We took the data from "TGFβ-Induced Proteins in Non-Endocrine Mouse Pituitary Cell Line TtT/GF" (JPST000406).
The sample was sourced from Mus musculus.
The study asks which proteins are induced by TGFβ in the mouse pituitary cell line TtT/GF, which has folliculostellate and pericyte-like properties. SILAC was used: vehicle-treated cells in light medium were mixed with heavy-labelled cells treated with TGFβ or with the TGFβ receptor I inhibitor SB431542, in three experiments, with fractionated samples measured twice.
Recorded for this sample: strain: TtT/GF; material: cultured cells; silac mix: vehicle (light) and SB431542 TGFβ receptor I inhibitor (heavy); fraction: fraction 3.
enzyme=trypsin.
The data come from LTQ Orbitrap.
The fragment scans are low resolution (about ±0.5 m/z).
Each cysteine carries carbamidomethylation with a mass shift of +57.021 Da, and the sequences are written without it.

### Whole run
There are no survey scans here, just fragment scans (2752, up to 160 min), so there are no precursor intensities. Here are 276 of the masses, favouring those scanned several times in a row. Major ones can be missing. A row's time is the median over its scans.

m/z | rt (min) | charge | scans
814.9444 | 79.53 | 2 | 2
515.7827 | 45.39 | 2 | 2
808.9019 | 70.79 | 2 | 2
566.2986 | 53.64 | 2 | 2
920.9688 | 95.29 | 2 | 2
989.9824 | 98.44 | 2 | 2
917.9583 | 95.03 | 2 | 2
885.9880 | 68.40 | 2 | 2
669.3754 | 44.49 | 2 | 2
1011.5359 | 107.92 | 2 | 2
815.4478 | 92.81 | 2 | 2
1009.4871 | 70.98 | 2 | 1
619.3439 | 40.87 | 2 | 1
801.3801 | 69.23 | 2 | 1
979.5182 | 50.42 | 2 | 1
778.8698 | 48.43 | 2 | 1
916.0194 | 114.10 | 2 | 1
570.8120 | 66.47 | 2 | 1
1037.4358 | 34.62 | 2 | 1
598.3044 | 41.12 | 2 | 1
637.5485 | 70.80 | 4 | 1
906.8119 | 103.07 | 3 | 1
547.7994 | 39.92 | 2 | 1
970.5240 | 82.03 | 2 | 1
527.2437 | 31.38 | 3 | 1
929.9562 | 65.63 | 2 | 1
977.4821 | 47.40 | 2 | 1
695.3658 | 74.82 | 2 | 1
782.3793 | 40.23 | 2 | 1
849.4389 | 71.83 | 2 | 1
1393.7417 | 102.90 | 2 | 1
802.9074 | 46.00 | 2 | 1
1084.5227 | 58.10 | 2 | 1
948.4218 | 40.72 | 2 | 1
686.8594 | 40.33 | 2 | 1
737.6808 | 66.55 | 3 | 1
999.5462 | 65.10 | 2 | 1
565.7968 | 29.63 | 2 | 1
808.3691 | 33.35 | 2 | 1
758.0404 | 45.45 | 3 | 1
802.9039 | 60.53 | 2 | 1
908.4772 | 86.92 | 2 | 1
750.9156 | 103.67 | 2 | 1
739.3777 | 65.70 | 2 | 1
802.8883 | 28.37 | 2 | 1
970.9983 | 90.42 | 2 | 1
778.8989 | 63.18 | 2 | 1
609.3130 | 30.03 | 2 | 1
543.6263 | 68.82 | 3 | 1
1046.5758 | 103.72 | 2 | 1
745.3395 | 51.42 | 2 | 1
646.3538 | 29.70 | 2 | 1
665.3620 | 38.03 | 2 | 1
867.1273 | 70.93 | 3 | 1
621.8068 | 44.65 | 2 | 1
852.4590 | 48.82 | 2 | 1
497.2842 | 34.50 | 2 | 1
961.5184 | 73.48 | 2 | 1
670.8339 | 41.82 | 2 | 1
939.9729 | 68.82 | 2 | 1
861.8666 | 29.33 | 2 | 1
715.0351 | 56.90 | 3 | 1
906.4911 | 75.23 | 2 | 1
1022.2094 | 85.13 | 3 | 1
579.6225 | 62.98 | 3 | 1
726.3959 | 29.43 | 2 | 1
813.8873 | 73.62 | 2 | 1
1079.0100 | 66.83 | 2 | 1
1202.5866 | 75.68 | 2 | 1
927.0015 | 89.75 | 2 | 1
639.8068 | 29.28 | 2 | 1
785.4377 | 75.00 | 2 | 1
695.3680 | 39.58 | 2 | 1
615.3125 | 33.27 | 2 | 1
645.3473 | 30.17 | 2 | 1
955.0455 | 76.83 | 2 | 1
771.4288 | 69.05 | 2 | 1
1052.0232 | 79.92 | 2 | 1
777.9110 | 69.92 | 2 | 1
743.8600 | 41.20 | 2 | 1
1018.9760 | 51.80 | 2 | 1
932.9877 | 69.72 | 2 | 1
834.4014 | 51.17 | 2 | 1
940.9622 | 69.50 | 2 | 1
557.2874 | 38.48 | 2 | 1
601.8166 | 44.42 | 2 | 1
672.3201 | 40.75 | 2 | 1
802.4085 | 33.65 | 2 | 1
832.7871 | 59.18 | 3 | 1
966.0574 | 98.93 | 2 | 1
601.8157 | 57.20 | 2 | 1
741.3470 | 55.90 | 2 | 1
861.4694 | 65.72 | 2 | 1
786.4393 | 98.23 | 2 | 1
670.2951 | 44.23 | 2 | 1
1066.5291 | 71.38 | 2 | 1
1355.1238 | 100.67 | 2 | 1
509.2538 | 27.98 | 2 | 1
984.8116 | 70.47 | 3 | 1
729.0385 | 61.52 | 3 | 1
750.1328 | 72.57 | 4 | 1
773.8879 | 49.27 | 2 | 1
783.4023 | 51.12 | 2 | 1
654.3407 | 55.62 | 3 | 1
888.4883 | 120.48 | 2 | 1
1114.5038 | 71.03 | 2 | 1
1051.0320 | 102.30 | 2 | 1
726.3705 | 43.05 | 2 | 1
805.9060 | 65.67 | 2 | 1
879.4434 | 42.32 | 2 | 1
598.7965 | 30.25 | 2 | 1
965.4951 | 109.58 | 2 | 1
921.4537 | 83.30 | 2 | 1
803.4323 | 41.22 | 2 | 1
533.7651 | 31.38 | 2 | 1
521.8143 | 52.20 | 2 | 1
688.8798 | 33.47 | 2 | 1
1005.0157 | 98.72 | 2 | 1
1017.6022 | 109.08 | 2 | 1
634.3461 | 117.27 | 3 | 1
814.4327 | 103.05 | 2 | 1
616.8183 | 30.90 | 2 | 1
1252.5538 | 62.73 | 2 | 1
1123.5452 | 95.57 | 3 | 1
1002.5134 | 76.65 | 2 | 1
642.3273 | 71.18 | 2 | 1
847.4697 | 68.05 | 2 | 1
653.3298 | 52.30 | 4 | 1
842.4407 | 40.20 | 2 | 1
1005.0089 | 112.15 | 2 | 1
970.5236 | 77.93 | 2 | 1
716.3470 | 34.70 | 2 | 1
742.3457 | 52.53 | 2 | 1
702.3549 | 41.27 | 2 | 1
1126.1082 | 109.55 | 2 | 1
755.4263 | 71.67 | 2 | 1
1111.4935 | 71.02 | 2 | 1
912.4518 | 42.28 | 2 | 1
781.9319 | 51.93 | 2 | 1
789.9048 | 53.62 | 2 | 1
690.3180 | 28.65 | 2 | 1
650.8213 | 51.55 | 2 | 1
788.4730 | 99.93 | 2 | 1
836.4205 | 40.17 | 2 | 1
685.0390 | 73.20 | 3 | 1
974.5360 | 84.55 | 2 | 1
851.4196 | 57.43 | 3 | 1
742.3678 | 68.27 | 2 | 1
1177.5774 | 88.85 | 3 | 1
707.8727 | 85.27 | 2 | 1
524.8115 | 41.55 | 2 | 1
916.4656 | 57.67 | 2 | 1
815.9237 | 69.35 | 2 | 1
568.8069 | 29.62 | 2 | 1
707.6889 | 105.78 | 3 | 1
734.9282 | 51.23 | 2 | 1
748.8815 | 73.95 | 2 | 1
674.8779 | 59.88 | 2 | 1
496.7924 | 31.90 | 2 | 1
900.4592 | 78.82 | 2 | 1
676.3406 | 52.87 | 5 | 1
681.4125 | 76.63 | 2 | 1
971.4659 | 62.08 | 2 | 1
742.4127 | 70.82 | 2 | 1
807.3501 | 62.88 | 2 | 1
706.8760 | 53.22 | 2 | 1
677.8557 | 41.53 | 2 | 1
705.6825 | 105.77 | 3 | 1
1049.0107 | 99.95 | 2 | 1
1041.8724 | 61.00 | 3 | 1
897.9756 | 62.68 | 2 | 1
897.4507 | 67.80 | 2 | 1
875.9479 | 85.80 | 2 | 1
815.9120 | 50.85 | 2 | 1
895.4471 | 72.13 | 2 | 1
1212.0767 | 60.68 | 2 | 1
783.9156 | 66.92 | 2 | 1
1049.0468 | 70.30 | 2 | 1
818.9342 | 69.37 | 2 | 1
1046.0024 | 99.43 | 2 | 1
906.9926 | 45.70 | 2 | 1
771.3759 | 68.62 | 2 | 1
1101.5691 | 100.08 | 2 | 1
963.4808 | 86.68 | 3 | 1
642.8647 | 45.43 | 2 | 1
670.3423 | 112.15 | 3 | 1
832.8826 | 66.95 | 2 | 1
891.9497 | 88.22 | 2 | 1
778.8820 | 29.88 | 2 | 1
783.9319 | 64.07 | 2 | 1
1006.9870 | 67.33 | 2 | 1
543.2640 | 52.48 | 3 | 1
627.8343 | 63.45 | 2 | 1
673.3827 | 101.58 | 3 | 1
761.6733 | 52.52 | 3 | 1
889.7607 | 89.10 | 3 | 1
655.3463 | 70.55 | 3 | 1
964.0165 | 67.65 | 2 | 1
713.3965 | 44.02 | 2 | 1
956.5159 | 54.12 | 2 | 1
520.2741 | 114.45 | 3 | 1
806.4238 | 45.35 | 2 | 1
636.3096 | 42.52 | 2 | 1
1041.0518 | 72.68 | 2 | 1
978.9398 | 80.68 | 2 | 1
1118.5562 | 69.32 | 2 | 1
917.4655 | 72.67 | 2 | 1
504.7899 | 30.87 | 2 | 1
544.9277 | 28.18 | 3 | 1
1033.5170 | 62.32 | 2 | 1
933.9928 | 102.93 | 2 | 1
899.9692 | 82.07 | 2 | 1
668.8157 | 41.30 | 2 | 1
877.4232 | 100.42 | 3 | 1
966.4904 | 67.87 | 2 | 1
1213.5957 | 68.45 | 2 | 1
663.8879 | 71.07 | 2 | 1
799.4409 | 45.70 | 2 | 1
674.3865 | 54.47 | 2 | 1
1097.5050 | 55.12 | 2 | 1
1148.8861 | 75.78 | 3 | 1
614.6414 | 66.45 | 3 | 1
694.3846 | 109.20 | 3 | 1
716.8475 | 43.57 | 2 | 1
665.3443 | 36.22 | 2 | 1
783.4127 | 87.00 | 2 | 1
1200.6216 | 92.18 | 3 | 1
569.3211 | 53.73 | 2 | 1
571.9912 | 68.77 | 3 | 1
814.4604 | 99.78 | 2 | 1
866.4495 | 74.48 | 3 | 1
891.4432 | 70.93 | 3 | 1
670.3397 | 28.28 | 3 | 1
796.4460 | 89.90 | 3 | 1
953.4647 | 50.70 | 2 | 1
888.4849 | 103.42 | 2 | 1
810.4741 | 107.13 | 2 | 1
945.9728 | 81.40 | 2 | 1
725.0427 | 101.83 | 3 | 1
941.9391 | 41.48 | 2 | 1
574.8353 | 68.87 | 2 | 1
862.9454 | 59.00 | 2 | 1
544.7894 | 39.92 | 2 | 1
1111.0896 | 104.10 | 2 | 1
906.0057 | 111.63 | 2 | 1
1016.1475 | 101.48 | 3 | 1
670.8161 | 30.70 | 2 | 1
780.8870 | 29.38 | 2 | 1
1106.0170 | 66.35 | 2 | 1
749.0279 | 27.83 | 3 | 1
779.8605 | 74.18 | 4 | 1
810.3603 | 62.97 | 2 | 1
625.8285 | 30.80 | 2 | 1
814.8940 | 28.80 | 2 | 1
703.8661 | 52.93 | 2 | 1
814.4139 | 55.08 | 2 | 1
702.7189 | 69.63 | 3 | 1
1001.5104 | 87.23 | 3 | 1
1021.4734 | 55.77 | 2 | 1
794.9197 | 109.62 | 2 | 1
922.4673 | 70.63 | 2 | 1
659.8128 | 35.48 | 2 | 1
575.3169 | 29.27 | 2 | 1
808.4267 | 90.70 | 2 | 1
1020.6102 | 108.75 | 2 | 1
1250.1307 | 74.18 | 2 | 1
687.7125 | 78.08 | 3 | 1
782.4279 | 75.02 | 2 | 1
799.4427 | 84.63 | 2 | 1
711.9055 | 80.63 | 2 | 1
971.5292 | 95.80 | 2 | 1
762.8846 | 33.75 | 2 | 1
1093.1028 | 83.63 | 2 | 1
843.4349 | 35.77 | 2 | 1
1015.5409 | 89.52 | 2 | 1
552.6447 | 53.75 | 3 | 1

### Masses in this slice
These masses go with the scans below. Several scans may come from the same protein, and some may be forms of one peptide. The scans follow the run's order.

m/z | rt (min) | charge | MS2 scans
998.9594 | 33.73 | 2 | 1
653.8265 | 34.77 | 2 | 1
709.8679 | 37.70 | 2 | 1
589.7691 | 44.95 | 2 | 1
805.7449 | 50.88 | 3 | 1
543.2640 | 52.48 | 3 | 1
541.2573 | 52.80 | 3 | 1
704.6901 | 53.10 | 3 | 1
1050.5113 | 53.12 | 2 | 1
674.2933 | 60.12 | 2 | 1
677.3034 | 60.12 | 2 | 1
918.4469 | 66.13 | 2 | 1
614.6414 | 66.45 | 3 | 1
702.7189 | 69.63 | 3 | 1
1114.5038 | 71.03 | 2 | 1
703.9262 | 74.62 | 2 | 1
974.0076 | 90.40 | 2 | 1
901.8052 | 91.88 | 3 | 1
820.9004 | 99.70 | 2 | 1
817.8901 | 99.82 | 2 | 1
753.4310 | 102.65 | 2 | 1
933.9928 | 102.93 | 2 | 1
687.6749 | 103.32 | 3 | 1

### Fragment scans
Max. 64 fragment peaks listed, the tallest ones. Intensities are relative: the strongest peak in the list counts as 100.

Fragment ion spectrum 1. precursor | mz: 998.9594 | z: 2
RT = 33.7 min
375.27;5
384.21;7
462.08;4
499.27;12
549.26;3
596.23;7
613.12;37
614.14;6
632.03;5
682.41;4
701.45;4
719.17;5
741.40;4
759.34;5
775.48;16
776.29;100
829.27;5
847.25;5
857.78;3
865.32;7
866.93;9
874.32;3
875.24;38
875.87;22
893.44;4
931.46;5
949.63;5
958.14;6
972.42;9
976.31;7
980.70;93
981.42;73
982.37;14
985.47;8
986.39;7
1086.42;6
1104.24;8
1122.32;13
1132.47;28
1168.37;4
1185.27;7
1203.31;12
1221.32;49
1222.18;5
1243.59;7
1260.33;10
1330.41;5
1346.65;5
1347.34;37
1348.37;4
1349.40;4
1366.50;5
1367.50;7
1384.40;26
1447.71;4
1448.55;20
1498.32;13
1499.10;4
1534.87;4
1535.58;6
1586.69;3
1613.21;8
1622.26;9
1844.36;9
Likeliest peptide: VFQSSTSQEQVYNDCAK(+6)
How sure: 0.99
Fragment assignments:
384.21,y3
462.08,b4
499.27,y4
549.26,b5
613.12,y5
614.14,y5 M+1
632.03,b6-18
719.17,b7-18
776.29,y6
847.25,b8-18
865.32,b8
866.93,y15-18^2
875.24,y7
875.87,y15^2
976.31,b9-18
1104.24,b10-18
1122.32,b10
1132.47,y9
1203.31,b11-18
1221.32,b11
1222.18,b11 M+1
1260.33,y10
1330.41,y11-17
1347.34,y11
1348.37,y11 M+1
1366.50,b12-18
1367.50,b12-17
1384.40,b12
1448.55,y12
1498.32,b13
1535.58,y13
1622.26,y14
1844.36,b16

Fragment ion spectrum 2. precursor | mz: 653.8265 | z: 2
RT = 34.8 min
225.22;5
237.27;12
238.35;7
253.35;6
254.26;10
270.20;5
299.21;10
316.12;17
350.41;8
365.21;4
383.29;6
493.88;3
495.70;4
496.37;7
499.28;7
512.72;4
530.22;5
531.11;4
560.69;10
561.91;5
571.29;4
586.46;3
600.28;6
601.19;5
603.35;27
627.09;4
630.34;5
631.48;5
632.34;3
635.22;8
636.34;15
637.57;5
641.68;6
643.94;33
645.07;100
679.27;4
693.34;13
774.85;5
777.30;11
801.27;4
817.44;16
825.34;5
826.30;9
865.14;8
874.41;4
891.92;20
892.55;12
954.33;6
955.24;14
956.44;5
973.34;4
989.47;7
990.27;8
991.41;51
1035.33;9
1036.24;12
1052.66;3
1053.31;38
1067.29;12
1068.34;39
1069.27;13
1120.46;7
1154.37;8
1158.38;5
Likeliest peptide: WEVDEMK(+6)ETK(+6)
How sure: 0.99
Fragment assignments:
254.26,y2
316.12,b2
365.21,y3-18
383.29,y3
496.37,y8^2
499.28,y4-18
530.22,b4
560.69,y9^2
630.34,y5-18
645.07,precursor-18^2
777.30,y6
874.41,y7-18
892.55,y7
973.34,y8-18
991.41,y8
1035.33,b8-18
1036.24,b8-17
1053.31,b8
1120.46,y9
1154.37,b9

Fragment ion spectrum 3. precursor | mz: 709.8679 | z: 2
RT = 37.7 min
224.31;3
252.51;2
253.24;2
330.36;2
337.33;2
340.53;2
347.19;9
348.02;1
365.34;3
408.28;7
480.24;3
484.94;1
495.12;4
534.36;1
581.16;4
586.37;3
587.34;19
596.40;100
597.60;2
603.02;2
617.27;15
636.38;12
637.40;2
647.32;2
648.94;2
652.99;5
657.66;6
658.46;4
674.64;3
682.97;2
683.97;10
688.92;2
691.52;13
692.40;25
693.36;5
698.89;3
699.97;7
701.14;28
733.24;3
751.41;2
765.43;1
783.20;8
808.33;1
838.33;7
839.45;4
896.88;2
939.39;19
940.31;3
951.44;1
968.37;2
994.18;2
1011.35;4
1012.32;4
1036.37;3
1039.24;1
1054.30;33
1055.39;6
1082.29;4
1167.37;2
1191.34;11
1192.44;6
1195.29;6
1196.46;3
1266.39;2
Likeliest peptide: NIHDTSDLDAIAK(+6)
How sure: 0.99
Fragment assignments:
347.19,b3-18
408.28,y4
480.24,b4
581.16,b5
587.34,y11-18^2
596.40,y11^2
636.38,y6
637.40,y6 M+1
652.99,y12^2
733.24,y7-18
751.41,y7
783.20,b7
838.33,y8
839.45,y8 M+1
939.39,y9
940.31,y9 M+1
1011.35,b9
1036.37,y10-18
1054.30,y10
1055.39,y10 M+1
1082.29,b10
1191.34,y11
1192.44,y11 M+1
1195.29,b11
1196.46,b11 M+1

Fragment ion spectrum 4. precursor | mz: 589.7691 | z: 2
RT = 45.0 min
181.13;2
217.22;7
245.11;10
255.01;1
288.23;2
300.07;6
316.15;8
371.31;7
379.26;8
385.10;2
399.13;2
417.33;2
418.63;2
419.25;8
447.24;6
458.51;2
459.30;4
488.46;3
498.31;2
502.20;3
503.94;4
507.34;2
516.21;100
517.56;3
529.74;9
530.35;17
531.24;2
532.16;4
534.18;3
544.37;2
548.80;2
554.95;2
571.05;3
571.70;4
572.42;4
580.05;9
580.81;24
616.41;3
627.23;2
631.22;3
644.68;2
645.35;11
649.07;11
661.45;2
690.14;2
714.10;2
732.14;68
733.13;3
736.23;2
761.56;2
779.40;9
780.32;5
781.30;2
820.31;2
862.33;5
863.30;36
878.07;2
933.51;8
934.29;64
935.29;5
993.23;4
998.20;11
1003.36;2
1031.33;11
Likeliest peptide: FPAMSDAYDR(+6)
How sure: 0.99
Fragment assignments:
217.22,a2
245.11,b2
288.23,a3
316.15,b3
419.25,a4
447.24,b4
459.30,y3
516.21,y9^2 or b5-18
530.35,y4
531.24,y4 M+1
534.18,b5
580.81,precursor-18^2
631.22,b6-18
645.35,y5
649.07,b6
732.14,y6
733.13,y6 M+1
863.30,y7
934.29,y8
935.29,y8 M+1
998.20,b9
1031.33,y9

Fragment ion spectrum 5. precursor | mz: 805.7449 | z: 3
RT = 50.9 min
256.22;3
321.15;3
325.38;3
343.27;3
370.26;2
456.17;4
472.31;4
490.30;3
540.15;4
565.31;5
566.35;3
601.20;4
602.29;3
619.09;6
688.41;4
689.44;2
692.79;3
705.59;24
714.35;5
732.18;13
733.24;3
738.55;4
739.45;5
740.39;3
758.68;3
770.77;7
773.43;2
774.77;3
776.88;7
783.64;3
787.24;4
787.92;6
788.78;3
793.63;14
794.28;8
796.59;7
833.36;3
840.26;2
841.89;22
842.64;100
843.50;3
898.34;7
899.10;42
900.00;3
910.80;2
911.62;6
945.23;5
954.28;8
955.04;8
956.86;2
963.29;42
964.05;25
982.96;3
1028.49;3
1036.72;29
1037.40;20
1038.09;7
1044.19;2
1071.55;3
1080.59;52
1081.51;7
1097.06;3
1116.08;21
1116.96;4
Likeliest peptide: SPASFEIPASTTEADGDGLNK(+6)PAK(+6)
How sure: 0.90
Fragment assignments:
321.15,y3
619.09,b6
705.59,y14-18^2
732.18,b7
733.24,b7 M+1
739.45,y7
740.39,y7 M+1
793.63,y16^2
842.64,y17^2
899.10,y18^2
963.29,y19^2
1036.72,y20^2
1080.59,y21^2
1116.08,y22^2

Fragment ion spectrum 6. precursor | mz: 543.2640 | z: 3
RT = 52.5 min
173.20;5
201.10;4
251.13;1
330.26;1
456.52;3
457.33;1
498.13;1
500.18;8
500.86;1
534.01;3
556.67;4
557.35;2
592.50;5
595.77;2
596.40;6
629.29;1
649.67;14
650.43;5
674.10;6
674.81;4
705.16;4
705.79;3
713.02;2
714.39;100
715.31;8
Likeliest peptide: SLEDALSSDTSGHFR(+6)
How sure: 0.99
Fragment assignments:
173.20,a2
201.10,b2
500.18,y9^2
556.67,y10^2
592.50,y11^2
629.29,b6
649.67,y12^2
714.39,y13^2

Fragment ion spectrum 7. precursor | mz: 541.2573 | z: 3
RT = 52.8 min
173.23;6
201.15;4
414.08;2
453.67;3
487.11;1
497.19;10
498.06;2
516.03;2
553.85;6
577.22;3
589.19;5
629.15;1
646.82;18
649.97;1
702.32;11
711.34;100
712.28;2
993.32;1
Compared with scan 6, the neutral mass is about 6.02 Da lighter. The peaks in common include that scan's b2 and b6. Moved by the same mass, divided by the ion's charge: that scan's y9^2 to 497.19, y11^2 to 589.19, y12^2 to 646.82, y13^2 to 711.34.
Likeliest peptide: SLEDALSSDTSGHFR
How sure: 0.90
Fragment assignments:
201.15,b2
453.67,y8^2
497.19,y9^2
589.19,y11^2
629.15,b6
646.82,y12^2
702.32,y13-18^2
711.34,y13^2
993.32,y9

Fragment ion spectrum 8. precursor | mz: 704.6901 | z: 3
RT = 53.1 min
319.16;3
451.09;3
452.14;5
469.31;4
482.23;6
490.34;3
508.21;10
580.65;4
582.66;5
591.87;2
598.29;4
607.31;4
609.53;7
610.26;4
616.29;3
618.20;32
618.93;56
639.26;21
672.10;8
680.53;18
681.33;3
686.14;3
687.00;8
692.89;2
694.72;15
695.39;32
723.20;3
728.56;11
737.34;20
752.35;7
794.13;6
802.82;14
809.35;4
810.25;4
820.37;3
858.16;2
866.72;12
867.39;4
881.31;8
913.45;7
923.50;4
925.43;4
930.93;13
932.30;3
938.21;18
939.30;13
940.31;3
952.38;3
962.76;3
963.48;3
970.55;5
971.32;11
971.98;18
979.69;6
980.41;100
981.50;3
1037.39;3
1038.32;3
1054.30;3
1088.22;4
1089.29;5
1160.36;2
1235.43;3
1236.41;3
Likeliest peptide: K(+6)NPGVGNGDDEAAELMQQVK(+6)
How sure: 0.99
Fragment assignments:
508.21,y4
580.65,b12^2
616.29,b13^2
639.26,y5
680.53,b14^2
728.56,b15-18^2
737.34,b15^2
752.35,y6
802.82,b16^2
866.72,b17^2
881.31,y7
930.93,b18^2
952.38,y8
971.32,b19-18^2
980.41,b19^2
1089.29,b11
1160.36,b12

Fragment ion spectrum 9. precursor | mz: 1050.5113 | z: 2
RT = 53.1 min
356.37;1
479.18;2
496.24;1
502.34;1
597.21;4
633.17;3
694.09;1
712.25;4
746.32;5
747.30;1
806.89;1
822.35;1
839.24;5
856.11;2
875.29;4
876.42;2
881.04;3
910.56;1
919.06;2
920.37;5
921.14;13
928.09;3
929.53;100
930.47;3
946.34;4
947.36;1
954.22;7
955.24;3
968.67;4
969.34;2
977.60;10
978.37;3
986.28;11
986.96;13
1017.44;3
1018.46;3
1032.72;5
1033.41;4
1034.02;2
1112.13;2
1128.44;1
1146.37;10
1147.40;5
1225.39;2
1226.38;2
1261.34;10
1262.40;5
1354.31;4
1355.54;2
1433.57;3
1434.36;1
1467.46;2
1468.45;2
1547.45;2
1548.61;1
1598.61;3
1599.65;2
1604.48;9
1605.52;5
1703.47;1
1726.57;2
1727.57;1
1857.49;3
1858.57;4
Likeliest peptide: KNPGVGNGDDEAAELMQQVK
How sure: 0.99
Fragment assignments:
633.17,y5
746.32,y6
747.30,y6 M+1
839.24,b9
875.29,y7
876.42,y7 M+1
920.37,y18-18^2
929.53,y18^2
946.34,y8
947.36,y8 M+1
954.22,b10
955.24,b10 M+1
977.60,b19^2 or y19-18^2
986.96,y19^2
1017.44,y9
1146.37,y10
1147.40,y10 M+1
1225.39,b13
1226.38,b13 M+1
1261.34,y11
1262.40,y11 M+1
1354.31,b14
1433.57,y13
1467.46,b15
1468.45,b15 M+1
1547.45,y14
1548.61,y14 M+1
1598.61,b16
1599.65,b16 M+1
1604.48,y15
1605.52,y15 M+1
1726.57,b17
1727.57,b17 M+1

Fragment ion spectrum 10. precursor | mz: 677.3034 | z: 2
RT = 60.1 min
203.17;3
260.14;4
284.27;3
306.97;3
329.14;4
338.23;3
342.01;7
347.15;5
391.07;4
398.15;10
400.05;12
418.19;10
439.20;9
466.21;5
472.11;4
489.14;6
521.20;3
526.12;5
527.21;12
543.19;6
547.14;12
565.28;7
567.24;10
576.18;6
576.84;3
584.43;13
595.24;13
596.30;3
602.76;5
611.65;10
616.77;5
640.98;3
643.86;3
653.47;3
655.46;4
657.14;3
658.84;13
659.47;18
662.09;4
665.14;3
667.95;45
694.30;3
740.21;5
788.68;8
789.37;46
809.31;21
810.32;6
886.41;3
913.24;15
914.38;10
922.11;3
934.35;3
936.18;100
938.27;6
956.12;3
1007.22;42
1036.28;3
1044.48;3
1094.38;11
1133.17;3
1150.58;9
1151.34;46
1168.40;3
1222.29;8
Likeliest peptide: MAGSAFDFENMK(+6)
How sure: 0.99
Fragment assignments:
203.17,b2
260.14,b3
284.27,y2
329.14,b4-18
347.15,b4
398.15,y3
400.05,b5-18
418.19,b5
527.21,y4
547.14,b6-18
565.28,b6
567.24,y10-18^2
576.18,y10^2
611.65,y11^2
657.14,y5-17
662.09,b7-18
667.95,precursor-18^2
789.37,y6
809.31,b8-18
810.32,b8-18 M+1
936.18,y7
938.27,b9-18
956.12,b9
1007.22,y8
1094.38,y9
1151.34,y10
1222.29,y11

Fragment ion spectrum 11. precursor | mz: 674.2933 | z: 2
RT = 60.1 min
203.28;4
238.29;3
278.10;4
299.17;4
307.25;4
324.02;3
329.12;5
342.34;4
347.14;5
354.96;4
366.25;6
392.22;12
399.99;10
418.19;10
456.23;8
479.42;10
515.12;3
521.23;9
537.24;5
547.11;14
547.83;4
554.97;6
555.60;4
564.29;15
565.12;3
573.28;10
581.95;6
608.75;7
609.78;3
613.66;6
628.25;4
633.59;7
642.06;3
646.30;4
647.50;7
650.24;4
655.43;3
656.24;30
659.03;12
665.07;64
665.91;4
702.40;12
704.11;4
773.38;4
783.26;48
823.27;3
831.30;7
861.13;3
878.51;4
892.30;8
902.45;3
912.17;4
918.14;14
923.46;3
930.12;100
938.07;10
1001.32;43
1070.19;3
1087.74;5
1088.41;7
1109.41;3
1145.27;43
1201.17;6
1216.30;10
Relative to scan 10, the neutral mass is about 6.02 Da lighter. Recurring here: scan 10's b4 and b5. Shifted by that mass: that scan's y2 to 278.10, y4 to 521.23, y6 to 783.26, y7 to 930.12, y8 to 1001.32.
Likeliest peptide: MAGSAFDFENMK
How sure: 0.99
Fragment assignments:
278.10,y2
329.12,b4-18
347.14,b4
392.22,y3 or y6^2
399.99,b5-18
418.19,b5
521.23,y4
547.11,b6-18
564.29,y10-18^2
573.28,y10^2
608.75,y11^2
650.24,y5-18
665.07,precursor-18^2
783.26,y6
930.12,y7
1001.32,y8
1088.41,y9
1145.27,y10
1216.30,y11

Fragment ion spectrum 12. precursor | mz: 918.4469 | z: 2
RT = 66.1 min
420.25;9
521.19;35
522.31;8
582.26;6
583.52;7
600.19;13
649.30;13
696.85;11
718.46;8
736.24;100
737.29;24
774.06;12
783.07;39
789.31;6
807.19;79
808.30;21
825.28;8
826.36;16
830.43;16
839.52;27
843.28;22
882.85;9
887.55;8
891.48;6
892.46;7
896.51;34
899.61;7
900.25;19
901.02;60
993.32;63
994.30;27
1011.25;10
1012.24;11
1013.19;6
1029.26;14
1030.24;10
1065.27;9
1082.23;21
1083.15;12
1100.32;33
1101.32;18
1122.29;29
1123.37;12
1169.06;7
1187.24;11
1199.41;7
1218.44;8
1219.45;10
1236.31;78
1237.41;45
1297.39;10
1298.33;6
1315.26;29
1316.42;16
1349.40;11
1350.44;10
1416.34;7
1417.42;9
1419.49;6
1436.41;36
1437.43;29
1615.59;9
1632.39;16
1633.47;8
Likeliest peptide: SALQSINEWASQTTDGK
How sure: 0.99
Fragment assignments:
420.25,y4
521.19,y5
522.31,y5 M+1
582.26,b6-18
600.19,b6
649.30,y6
736.24,y7
737.29,y7 M+1
783.07,y14^2
789.31,y8-18
807.19,y8
808.30,y8 M+1
825.28,b8-18
830.43,y15-18^2
839.52,y15^2
843.28,b8
993.32,y9
994.30,y9 M+1
1011.25,b9-18
1012.24,b9-17
1013.19,b9-17 M+1
1029.26,b9
1030.24,b9 M+1
1082.23,b10-18
1083.15,b10-18 M+1
1100.32,b10
1101.32,b10 M+1
1122.29,y10
1123.37,y10 M+1
1187.24,b11
1218.44,y11-18
1236.31,y11
1237.41,y11 M+1
1297.39,b12-18
1315.26,b12
1316.42,b12 M+1
1349.40,y12
1350.44,y12 M+1
1416.34,b13
1419.49,y13-17
1436.41,y13
1437.43,y13 M+1
1615.59,b15-17
1632.39,b15
1633.47,b15 M+1

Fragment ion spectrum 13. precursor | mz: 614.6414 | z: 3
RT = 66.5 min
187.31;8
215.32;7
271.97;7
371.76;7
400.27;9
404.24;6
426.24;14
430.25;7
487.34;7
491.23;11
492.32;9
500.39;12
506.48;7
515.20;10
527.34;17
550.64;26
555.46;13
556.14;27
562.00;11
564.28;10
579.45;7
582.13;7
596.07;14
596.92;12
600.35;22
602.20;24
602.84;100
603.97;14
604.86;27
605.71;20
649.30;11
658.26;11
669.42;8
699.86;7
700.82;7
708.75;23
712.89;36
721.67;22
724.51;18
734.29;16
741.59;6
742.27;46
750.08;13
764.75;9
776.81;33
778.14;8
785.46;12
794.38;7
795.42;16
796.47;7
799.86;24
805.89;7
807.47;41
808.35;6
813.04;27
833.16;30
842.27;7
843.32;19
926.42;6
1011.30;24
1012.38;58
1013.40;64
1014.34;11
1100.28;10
Compared with scan 12, this peptide measures about 6.02 Da heavier. The peaks in common include scan 12's b6, b8 and b10. Moved by the same mass, divided by the ion's charge: scan 12's y4 to 426.24, y5 to 527.34, y7 to 742.27, y15^2 to 842.27.
Likeliest peptide: SALQSINEWASQTTDGK(+6)
How sure: 0.99
Fragment assignments:
271.97,b3
371.76,y7^2
400.27,b4
426.24,y4
487.34,b5
500.39,y9^2
515.20,b9^2
527.34,y5
550.64,b10^2
582.13,b6-18
600.35,b6
649.30,b12-18^2
658.26,b12^2
669.42,y12-18^2
699.86,b13-18^2
708.75,b13^2
712.89,y13-18^2
721.67,y13^2
742.27,y7
776.81,y14-18^2
842.27,y15^2
843.32,b8
1100.28,b10

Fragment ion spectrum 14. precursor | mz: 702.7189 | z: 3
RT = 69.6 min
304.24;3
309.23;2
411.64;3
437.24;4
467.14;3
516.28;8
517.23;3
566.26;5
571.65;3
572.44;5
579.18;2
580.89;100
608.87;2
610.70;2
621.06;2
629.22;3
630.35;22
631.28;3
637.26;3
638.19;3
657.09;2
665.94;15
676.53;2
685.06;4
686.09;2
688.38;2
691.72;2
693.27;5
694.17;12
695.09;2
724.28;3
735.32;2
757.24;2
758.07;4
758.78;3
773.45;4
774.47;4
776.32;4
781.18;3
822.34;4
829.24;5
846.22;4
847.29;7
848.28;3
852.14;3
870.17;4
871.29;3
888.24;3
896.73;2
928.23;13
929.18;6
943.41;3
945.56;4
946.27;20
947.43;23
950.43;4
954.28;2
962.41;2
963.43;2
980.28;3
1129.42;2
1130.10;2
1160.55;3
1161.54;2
Likeliest peptide: LVTFESVAVPLQQGAEQQR(+6)
How sure: 0.99
Fragment assignments:
309.23,y2
411.64,y7^2
437.24,y3
566.26,y4
580.89,y10^2
630.35,y11^2
637.26,y5
665.94,y12^2
694.17,y6
695.09,y6 M+1
735.32,b14^2
776.32,b7
822.34,y7
847.29,b8
848.28,b8 M+1
946.27,b9
947.43,y17^2
950.43,y8
963.43,b18^2
1160.55,y10
1161.54,y10 M+1

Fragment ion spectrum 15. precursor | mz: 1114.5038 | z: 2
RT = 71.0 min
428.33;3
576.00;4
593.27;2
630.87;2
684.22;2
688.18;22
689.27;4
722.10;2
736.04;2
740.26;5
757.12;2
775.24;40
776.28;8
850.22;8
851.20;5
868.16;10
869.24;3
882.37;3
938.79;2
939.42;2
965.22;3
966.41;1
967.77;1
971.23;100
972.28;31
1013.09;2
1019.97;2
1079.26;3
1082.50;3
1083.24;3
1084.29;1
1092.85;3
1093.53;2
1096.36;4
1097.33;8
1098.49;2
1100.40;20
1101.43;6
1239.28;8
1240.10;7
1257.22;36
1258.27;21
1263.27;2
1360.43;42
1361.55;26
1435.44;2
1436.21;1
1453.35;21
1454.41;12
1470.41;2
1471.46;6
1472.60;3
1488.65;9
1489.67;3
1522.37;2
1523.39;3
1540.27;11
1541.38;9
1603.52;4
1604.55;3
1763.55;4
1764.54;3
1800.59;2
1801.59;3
Likeliest peptide: GFFICDQPYEPVSPYSCR(+6)
How sure: 0.99
Fragment assignments:
688.18,y5
689.27,y5 M+1
722.10,b6-18
740.26,b6
775.24,y6
776.28,y6 M+1
850.22,b7-18
868.16,b7
869.24,b7 M+1
882.37,y14^2
965.22,b8
966.41,b8 M+1
971.23,y8
972.28,y8 M+1
1082.50,y9-18
1083.24,y9-17
1084.29,y9-17 M+1
1100.40,y9
1101.43,y9 M+1
1239.28,b10-18
1240.10,b10-18 M+1
1257.22,b10
1258.27,b10 M+1
1263.27,y10
1360.43,y11
1361.55,y11 M+1
1435.44,b12-18
1453.35,b12
1454.41,b12 M+1
1471.46,y12-17
1472.60,y12-17 M+1
1488.65,y12
1489.67,y12 M+1
1522.37,b13-18
1523.39,b13-17
1540.27,b13
1541.38,b13 M+1
1603.52,y13
1604.55,y13 M+1
1763.55,y14
1764.54,y14 M+1
1800.59,b15

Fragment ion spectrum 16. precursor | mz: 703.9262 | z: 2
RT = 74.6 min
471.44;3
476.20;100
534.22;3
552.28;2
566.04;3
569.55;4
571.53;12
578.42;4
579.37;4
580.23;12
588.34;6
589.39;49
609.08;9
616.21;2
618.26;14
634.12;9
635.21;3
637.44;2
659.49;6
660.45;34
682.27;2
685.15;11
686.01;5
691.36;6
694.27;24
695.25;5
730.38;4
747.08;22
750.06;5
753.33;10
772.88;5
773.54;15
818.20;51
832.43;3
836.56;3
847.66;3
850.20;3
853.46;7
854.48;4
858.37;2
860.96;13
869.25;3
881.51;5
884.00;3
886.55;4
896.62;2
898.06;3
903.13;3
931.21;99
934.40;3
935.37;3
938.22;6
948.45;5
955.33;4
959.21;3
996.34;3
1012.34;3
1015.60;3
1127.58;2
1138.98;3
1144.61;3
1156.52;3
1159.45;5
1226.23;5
Likeliest peptide: VYEELLAIPVVR(+6)
How sure: 0.99
Fragment assignments:
476.20,y4
589.39,y5
616.21,b5-18
634.12,b5
635.21,b5 M+1
660.45,y6
747.08,b6
773.54,y7
818.20,b7
886.55,y8
931.21,b8
1015.60,y9
1144.61,y10

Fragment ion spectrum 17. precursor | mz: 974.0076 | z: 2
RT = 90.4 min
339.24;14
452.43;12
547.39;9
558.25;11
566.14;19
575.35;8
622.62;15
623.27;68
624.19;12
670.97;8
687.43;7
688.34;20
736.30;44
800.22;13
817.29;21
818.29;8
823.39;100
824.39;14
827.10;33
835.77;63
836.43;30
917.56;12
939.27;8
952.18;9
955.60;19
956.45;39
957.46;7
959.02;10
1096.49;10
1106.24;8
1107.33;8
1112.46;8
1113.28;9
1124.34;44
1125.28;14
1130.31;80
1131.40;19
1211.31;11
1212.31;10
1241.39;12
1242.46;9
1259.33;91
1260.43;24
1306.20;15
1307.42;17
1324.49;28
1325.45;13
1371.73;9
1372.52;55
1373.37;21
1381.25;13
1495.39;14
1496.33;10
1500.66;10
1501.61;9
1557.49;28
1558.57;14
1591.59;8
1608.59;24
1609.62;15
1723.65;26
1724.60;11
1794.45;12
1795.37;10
Likeliest peptide: IYLGQLECFSLGNLDAK(+6)
How sure: 0.99
Fragment assignments:
558.25,b5-17
566.14,y5
623.27,y6
624.19,y6 M+1
688.34,b6
736.30,y7
800.22,b7-17
817.29,b7
818.29,b7 M+1
823.39,y8
824.39,y8 M+1
835.77,y15^2
917.56,y16^2
1106.24,b9-18
1107.33,b9-17
1112.46,y10-18
1113.28,y10-17
1124.34,b9
1125.28,b9 M+1
1130.31,y10
1131.40,y10 M+1
1211.31,b10
1212.31,b10 M+1
1241.39,y11-18
1242.46,y11-18 M+1
1259.33,y11
1260.43,y11 M+1
1307.42,b11-17
1324.49,b11
1325.45,b11 M+1
1372.52,y12
1373.37,y12 M+1
1500.66,y13
1501.61,y13 M+1
1557.49,y14
1558.57,y14 M+1
1591.59,b14-17
1608.59,b14
1609.62,b14 M+1
1723.65,b15
1724.60,b15 M+1

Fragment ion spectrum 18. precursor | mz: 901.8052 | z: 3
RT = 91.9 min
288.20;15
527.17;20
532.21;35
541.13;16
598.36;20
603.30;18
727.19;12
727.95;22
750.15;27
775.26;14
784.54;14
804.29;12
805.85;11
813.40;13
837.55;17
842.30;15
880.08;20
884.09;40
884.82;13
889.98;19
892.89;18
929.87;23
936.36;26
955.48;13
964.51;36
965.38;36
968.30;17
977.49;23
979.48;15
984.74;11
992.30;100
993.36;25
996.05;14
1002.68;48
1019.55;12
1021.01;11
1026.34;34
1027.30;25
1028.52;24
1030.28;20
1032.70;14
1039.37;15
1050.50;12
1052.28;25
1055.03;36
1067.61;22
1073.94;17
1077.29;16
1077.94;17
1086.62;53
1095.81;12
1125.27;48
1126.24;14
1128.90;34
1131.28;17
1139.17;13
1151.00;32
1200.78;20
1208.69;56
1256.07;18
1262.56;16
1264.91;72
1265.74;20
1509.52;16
Likeliest peptide: TKPPLEPGTVLYEAELSQFAEDIR
How sure: 0.90
Fragment assignments:
288.20,y2
532.21,y4
603.30,y5
750.15,y6
813.40,b15^2
842.30,y14^2
977.49,b18^2
1019.55,y18^2
1086.62,b20^2
1151.00,b21^2
1208.69,b22^2
1256.07,b23-18^2
1264.91,b23^2

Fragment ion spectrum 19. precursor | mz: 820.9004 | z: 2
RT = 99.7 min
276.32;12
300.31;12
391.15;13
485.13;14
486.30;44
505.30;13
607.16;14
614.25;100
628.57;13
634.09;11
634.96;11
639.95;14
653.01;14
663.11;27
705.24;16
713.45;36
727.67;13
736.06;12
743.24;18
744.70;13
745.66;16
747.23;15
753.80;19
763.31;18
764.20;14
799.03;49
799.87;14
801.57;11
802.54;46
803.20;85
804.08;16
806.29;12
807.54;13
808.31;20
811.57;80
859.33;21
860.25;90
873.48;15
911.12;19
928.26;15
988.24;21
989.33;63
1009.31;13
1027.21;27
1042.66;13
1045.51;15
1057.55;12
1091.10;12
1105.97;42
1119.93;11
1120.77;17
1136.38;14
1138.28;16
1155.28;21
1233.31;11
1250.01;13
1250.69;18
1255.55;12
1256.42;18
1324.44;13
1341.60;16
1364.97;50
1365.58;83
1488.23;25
Likeliest peptide: FQDNFEFVQWFK(+6)
How sure: 0.99
Fragment assignments:
300.31,y2
391.15,b3
486.30,y3
505.30,b4
614.25,y4
634.09,b5-18
634.96,b5-17
713.45,y5
747.23,y11^2
763.31,b6-18
811.57,precursor-18^2
860.25,y6
928.26,b7
989.33,y7
1009.31,b8-18
1027.21,b8
1136.38,y8
1138.28,b9-17
1155.28,b9
1250.69,y9
1324.44,b10-17
1341.60,b10
1365.58,y10

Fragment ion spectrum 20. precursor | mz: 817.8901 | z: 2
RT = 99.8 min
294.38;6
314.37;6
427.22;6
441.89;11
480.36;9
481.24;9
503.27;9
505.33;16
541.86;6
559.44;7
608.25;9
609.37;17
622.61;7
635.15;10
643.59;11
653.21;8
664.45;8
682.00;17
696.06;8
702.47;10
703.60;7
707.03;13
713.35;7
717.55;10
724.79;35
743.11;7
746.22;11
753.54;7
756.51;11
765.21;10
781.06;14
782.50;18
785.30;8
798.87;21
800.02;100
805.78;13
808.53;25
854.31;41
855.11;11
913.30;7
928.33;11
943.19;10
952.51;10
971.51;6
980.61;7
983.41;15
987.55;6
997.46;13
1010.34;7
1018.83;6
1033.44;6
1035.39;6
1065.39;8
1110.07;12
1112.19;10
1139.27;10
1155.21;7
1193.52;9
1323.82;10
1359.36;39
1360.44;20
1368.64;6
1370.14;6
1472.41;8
Against scan 19, this peptide measures about 6.02 Da lighter. The peaks in common include scan 19's b7 and b9. Moved by the same mass: that scan's y3 to 480.36, y4 to 608.25, y5 to 707.03, y6 to 854.31, y7 to 983.41.
Likeliest peptide: FQDNFEFVQWFK
How sure: 0.99
Fragment assignments:
480.36,y3
608.25,y4
622.61,y9^2
635.15,b5-17
707.03,y5
781.06,b6
854.31,y6
928.33,b7
983.41,y7
1010.34,b8-17
1155.21,b9
1359.36,y10
1360.44,y10 M+1

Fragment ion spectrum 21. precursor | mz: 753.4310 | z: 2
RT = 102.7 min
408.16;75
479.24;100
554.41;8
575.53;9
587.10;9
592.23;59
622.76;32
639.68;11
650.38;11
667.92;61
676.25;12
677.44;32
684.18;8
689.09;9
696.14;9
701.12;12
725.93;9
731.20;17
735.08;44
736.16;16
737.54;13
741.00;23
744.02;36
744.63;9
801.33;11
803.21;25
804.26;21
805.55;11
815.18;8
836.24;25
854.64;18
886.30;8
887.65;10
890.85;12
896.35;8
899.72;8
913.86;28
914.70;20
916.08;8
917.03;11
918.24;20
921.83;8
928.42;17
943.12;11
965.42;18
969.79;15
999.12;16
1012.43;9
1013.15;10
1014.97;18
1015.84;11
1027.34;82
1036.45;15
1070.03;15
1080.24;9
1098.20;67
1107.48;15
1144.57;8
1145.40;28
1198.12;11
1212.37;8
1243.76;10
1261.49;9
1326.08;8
Likeliest peptide: VGIEAAEMLLANLR(+6)
How sure: 0.99
Fragment assignments:
408.16,y3
479.24,y4
554.41,y10^2
592.23,y5
744.02,precursor-18^2
801.33,b8
836.24,y7
886.30,a9
896.35,b9-18
965.42,y8
1027.34,b10
1036.45,y9
1107.48,y10
1212.37,b12

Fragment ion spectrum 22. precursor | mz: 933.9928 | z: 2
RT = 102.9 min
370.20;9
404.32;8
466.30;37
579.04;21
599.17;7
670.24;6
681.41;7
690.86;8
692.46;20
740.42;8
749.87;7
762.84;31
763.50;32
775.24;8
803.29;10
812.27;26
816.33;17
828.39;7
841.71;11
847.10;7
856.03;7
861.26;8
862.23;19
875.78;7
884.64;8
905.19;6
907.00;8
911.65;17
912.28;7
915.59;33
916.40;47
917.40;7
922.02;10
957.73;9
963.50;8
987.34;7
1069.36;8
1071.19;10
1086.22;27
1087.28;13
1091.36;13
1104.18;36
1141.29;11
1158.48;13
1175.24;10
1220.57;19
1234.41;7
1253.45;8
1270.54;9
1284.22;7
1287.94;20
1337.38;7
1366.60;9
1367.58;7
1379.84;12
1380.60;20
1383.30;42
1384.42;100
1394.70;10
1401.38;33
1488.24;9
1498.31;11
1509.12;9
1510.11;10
Likeliest peptide: GWNECEQTVALLSLLK(+6)
How sure: 0.99
Fragment assignments:
466.30,y4
579.04,y5
690.86,y12^2
692.46,y6
763.50,y7
803.29,y14-18^2
812.27,y14^2
862.23,y8
905.19,y15^2
963.50,y9
987.34,b8-18
1086.22,b9-18
1091.36,y10
1104.18,b9
1175.24,b10
1220.57,y11
1380.60,y12
1383.30,b12-18
1384.42,b12-17
1401.38,b12
1488.24,b13

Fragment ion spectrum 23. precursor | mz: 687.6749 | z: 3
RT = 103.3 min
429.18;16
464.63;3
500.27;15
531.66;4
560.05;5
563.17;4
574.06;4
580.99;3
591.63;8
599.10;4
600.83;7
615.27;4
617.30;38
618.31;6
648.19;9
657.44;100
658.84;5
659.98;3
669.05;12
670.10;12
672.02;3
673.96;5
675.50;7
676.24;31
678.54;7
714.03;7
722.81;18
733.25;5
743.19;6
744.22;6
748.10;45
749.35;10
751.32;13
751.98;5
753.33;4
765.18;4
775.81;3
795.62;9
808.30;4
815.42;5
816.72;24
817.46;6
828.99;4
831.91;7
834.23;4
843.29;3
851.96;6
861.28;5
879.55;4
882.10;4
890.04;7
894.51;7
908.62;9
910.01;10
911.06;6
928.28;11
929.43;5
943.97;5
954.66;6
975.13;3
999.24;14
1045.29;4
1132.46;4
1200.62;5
Likeliest peptide: VPSTETEALASNLMGMFEK(+6)
How sure: 0.99
Fragment assignments:
429.18,y3
500.27,b10^2
531.66,y9^2
560.05,y4
591.63,b12-18^2
599.10,y5-18
617.30,y5
618.31,y5 M+1
648.19,b13-18^2
657.44,b13^2
722.81,b14^2
744.22,b7
748.10,y6
751.32,b15^2
816.72,b16^2
843.29,y7-18
861.28,y7
928.28,b9
929.43,b9 M+1
999.24,b10

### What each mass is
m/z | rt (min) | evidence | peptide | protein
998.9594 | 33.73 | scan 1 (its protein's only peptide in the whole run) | VFQSSTSQEQVYNDCAK(+6) | Kif5b (rests on one peptide)
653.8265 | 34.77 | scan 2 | WEVDEMK(+6)ETK(+6) | Canx
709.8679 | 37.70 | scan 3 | NIHDTSDLDAIAK(+6) | FAM120A
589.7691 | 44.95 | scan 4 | FPAMSDAYDR(+6) | Pnp
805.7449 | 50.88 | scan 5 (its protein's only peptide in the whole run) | SPASFEIPASTTEADGDGLNK(+6)PAK(+6) | Tacc2 (rests on one peptide)
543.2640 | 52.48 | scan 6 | SLEDALSSDTSGHFR(+6) | Anxa6
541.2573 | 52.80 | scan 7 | SLEDALSSDTSGHFR | Anxa6
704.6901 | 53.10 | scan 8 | K(+6)NPGVGNGDDEAAELMQQVK(+6) | Mapre1
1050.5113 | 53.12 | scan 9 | KNPGVGNGDDEAAELMQQVK | Mapre1
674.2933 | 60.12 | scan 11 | MAGSAFDFENMK | Gdi1
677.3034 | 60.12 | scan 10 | MAGSAFDFENMK(+6) | Gdi1
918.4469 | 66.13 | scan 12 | SALQSINEWASQTTDGK | Serpinh1
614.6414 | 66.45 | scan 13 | SALQSINEWASQTTDGK(+6) | Serpinh1
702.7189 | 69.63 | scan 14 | LVTFESVAVPLQQGAEQQR(+6) | Sec31a
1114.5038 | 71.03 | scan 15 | GFFICDQPYEPVSPYSCR(+6) | Eprs1
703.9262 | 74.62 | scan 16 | VYEELLAIPVVR(+6) | Eprs1
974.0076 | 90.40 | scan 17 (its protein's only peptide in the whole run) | IYLGQLECFSLGNLDAK(+6) | Gmds (rests on one peptide)
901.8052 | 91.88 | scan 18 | TKPPLEPGTVLYEAELSQFAEDIR | -
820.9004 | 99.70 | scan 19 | FQDNFEFVQWFK(+6) | Mapre1
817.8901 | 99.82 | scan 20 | FQDNFEFVQWFK | Mapre1
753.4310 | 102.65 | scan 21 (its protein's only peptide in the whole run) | VGIEAAEMLLANLR(+6) | RtcA (rests on one peptide)
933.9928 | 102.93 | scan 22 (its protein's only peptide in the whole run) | GWNECEQTVALLSLLK(+6) | Samd4a (or a close relative) (rests on one peptide)
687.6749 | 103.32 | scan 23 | VPSTETEALASNLMGMFEK(+6) | Gdi1

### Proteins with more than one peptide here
- Scans 8, 9, 19 and 20: 2 peptides of Microtubule-associated protein RP/EB family member 1 (Mapre1, Q61166). These scans cover residues 101-112 and 182-201 of its 268 residues.
- Scans 10, 11 and 23: 2 peptides of Rab GDP dissociation inhibitor alpha (Gdi1, P50396). These scans cover residues 119-137 and 424-435 of its 447 residues.
- Scans 15 and 16: 2 peptides of Bifunctional glutamate/proline--tRNA ligase (Eprs1, Q8CGC7). These scans cover residues 676-693 and 1196-1207 of its 1512 residues.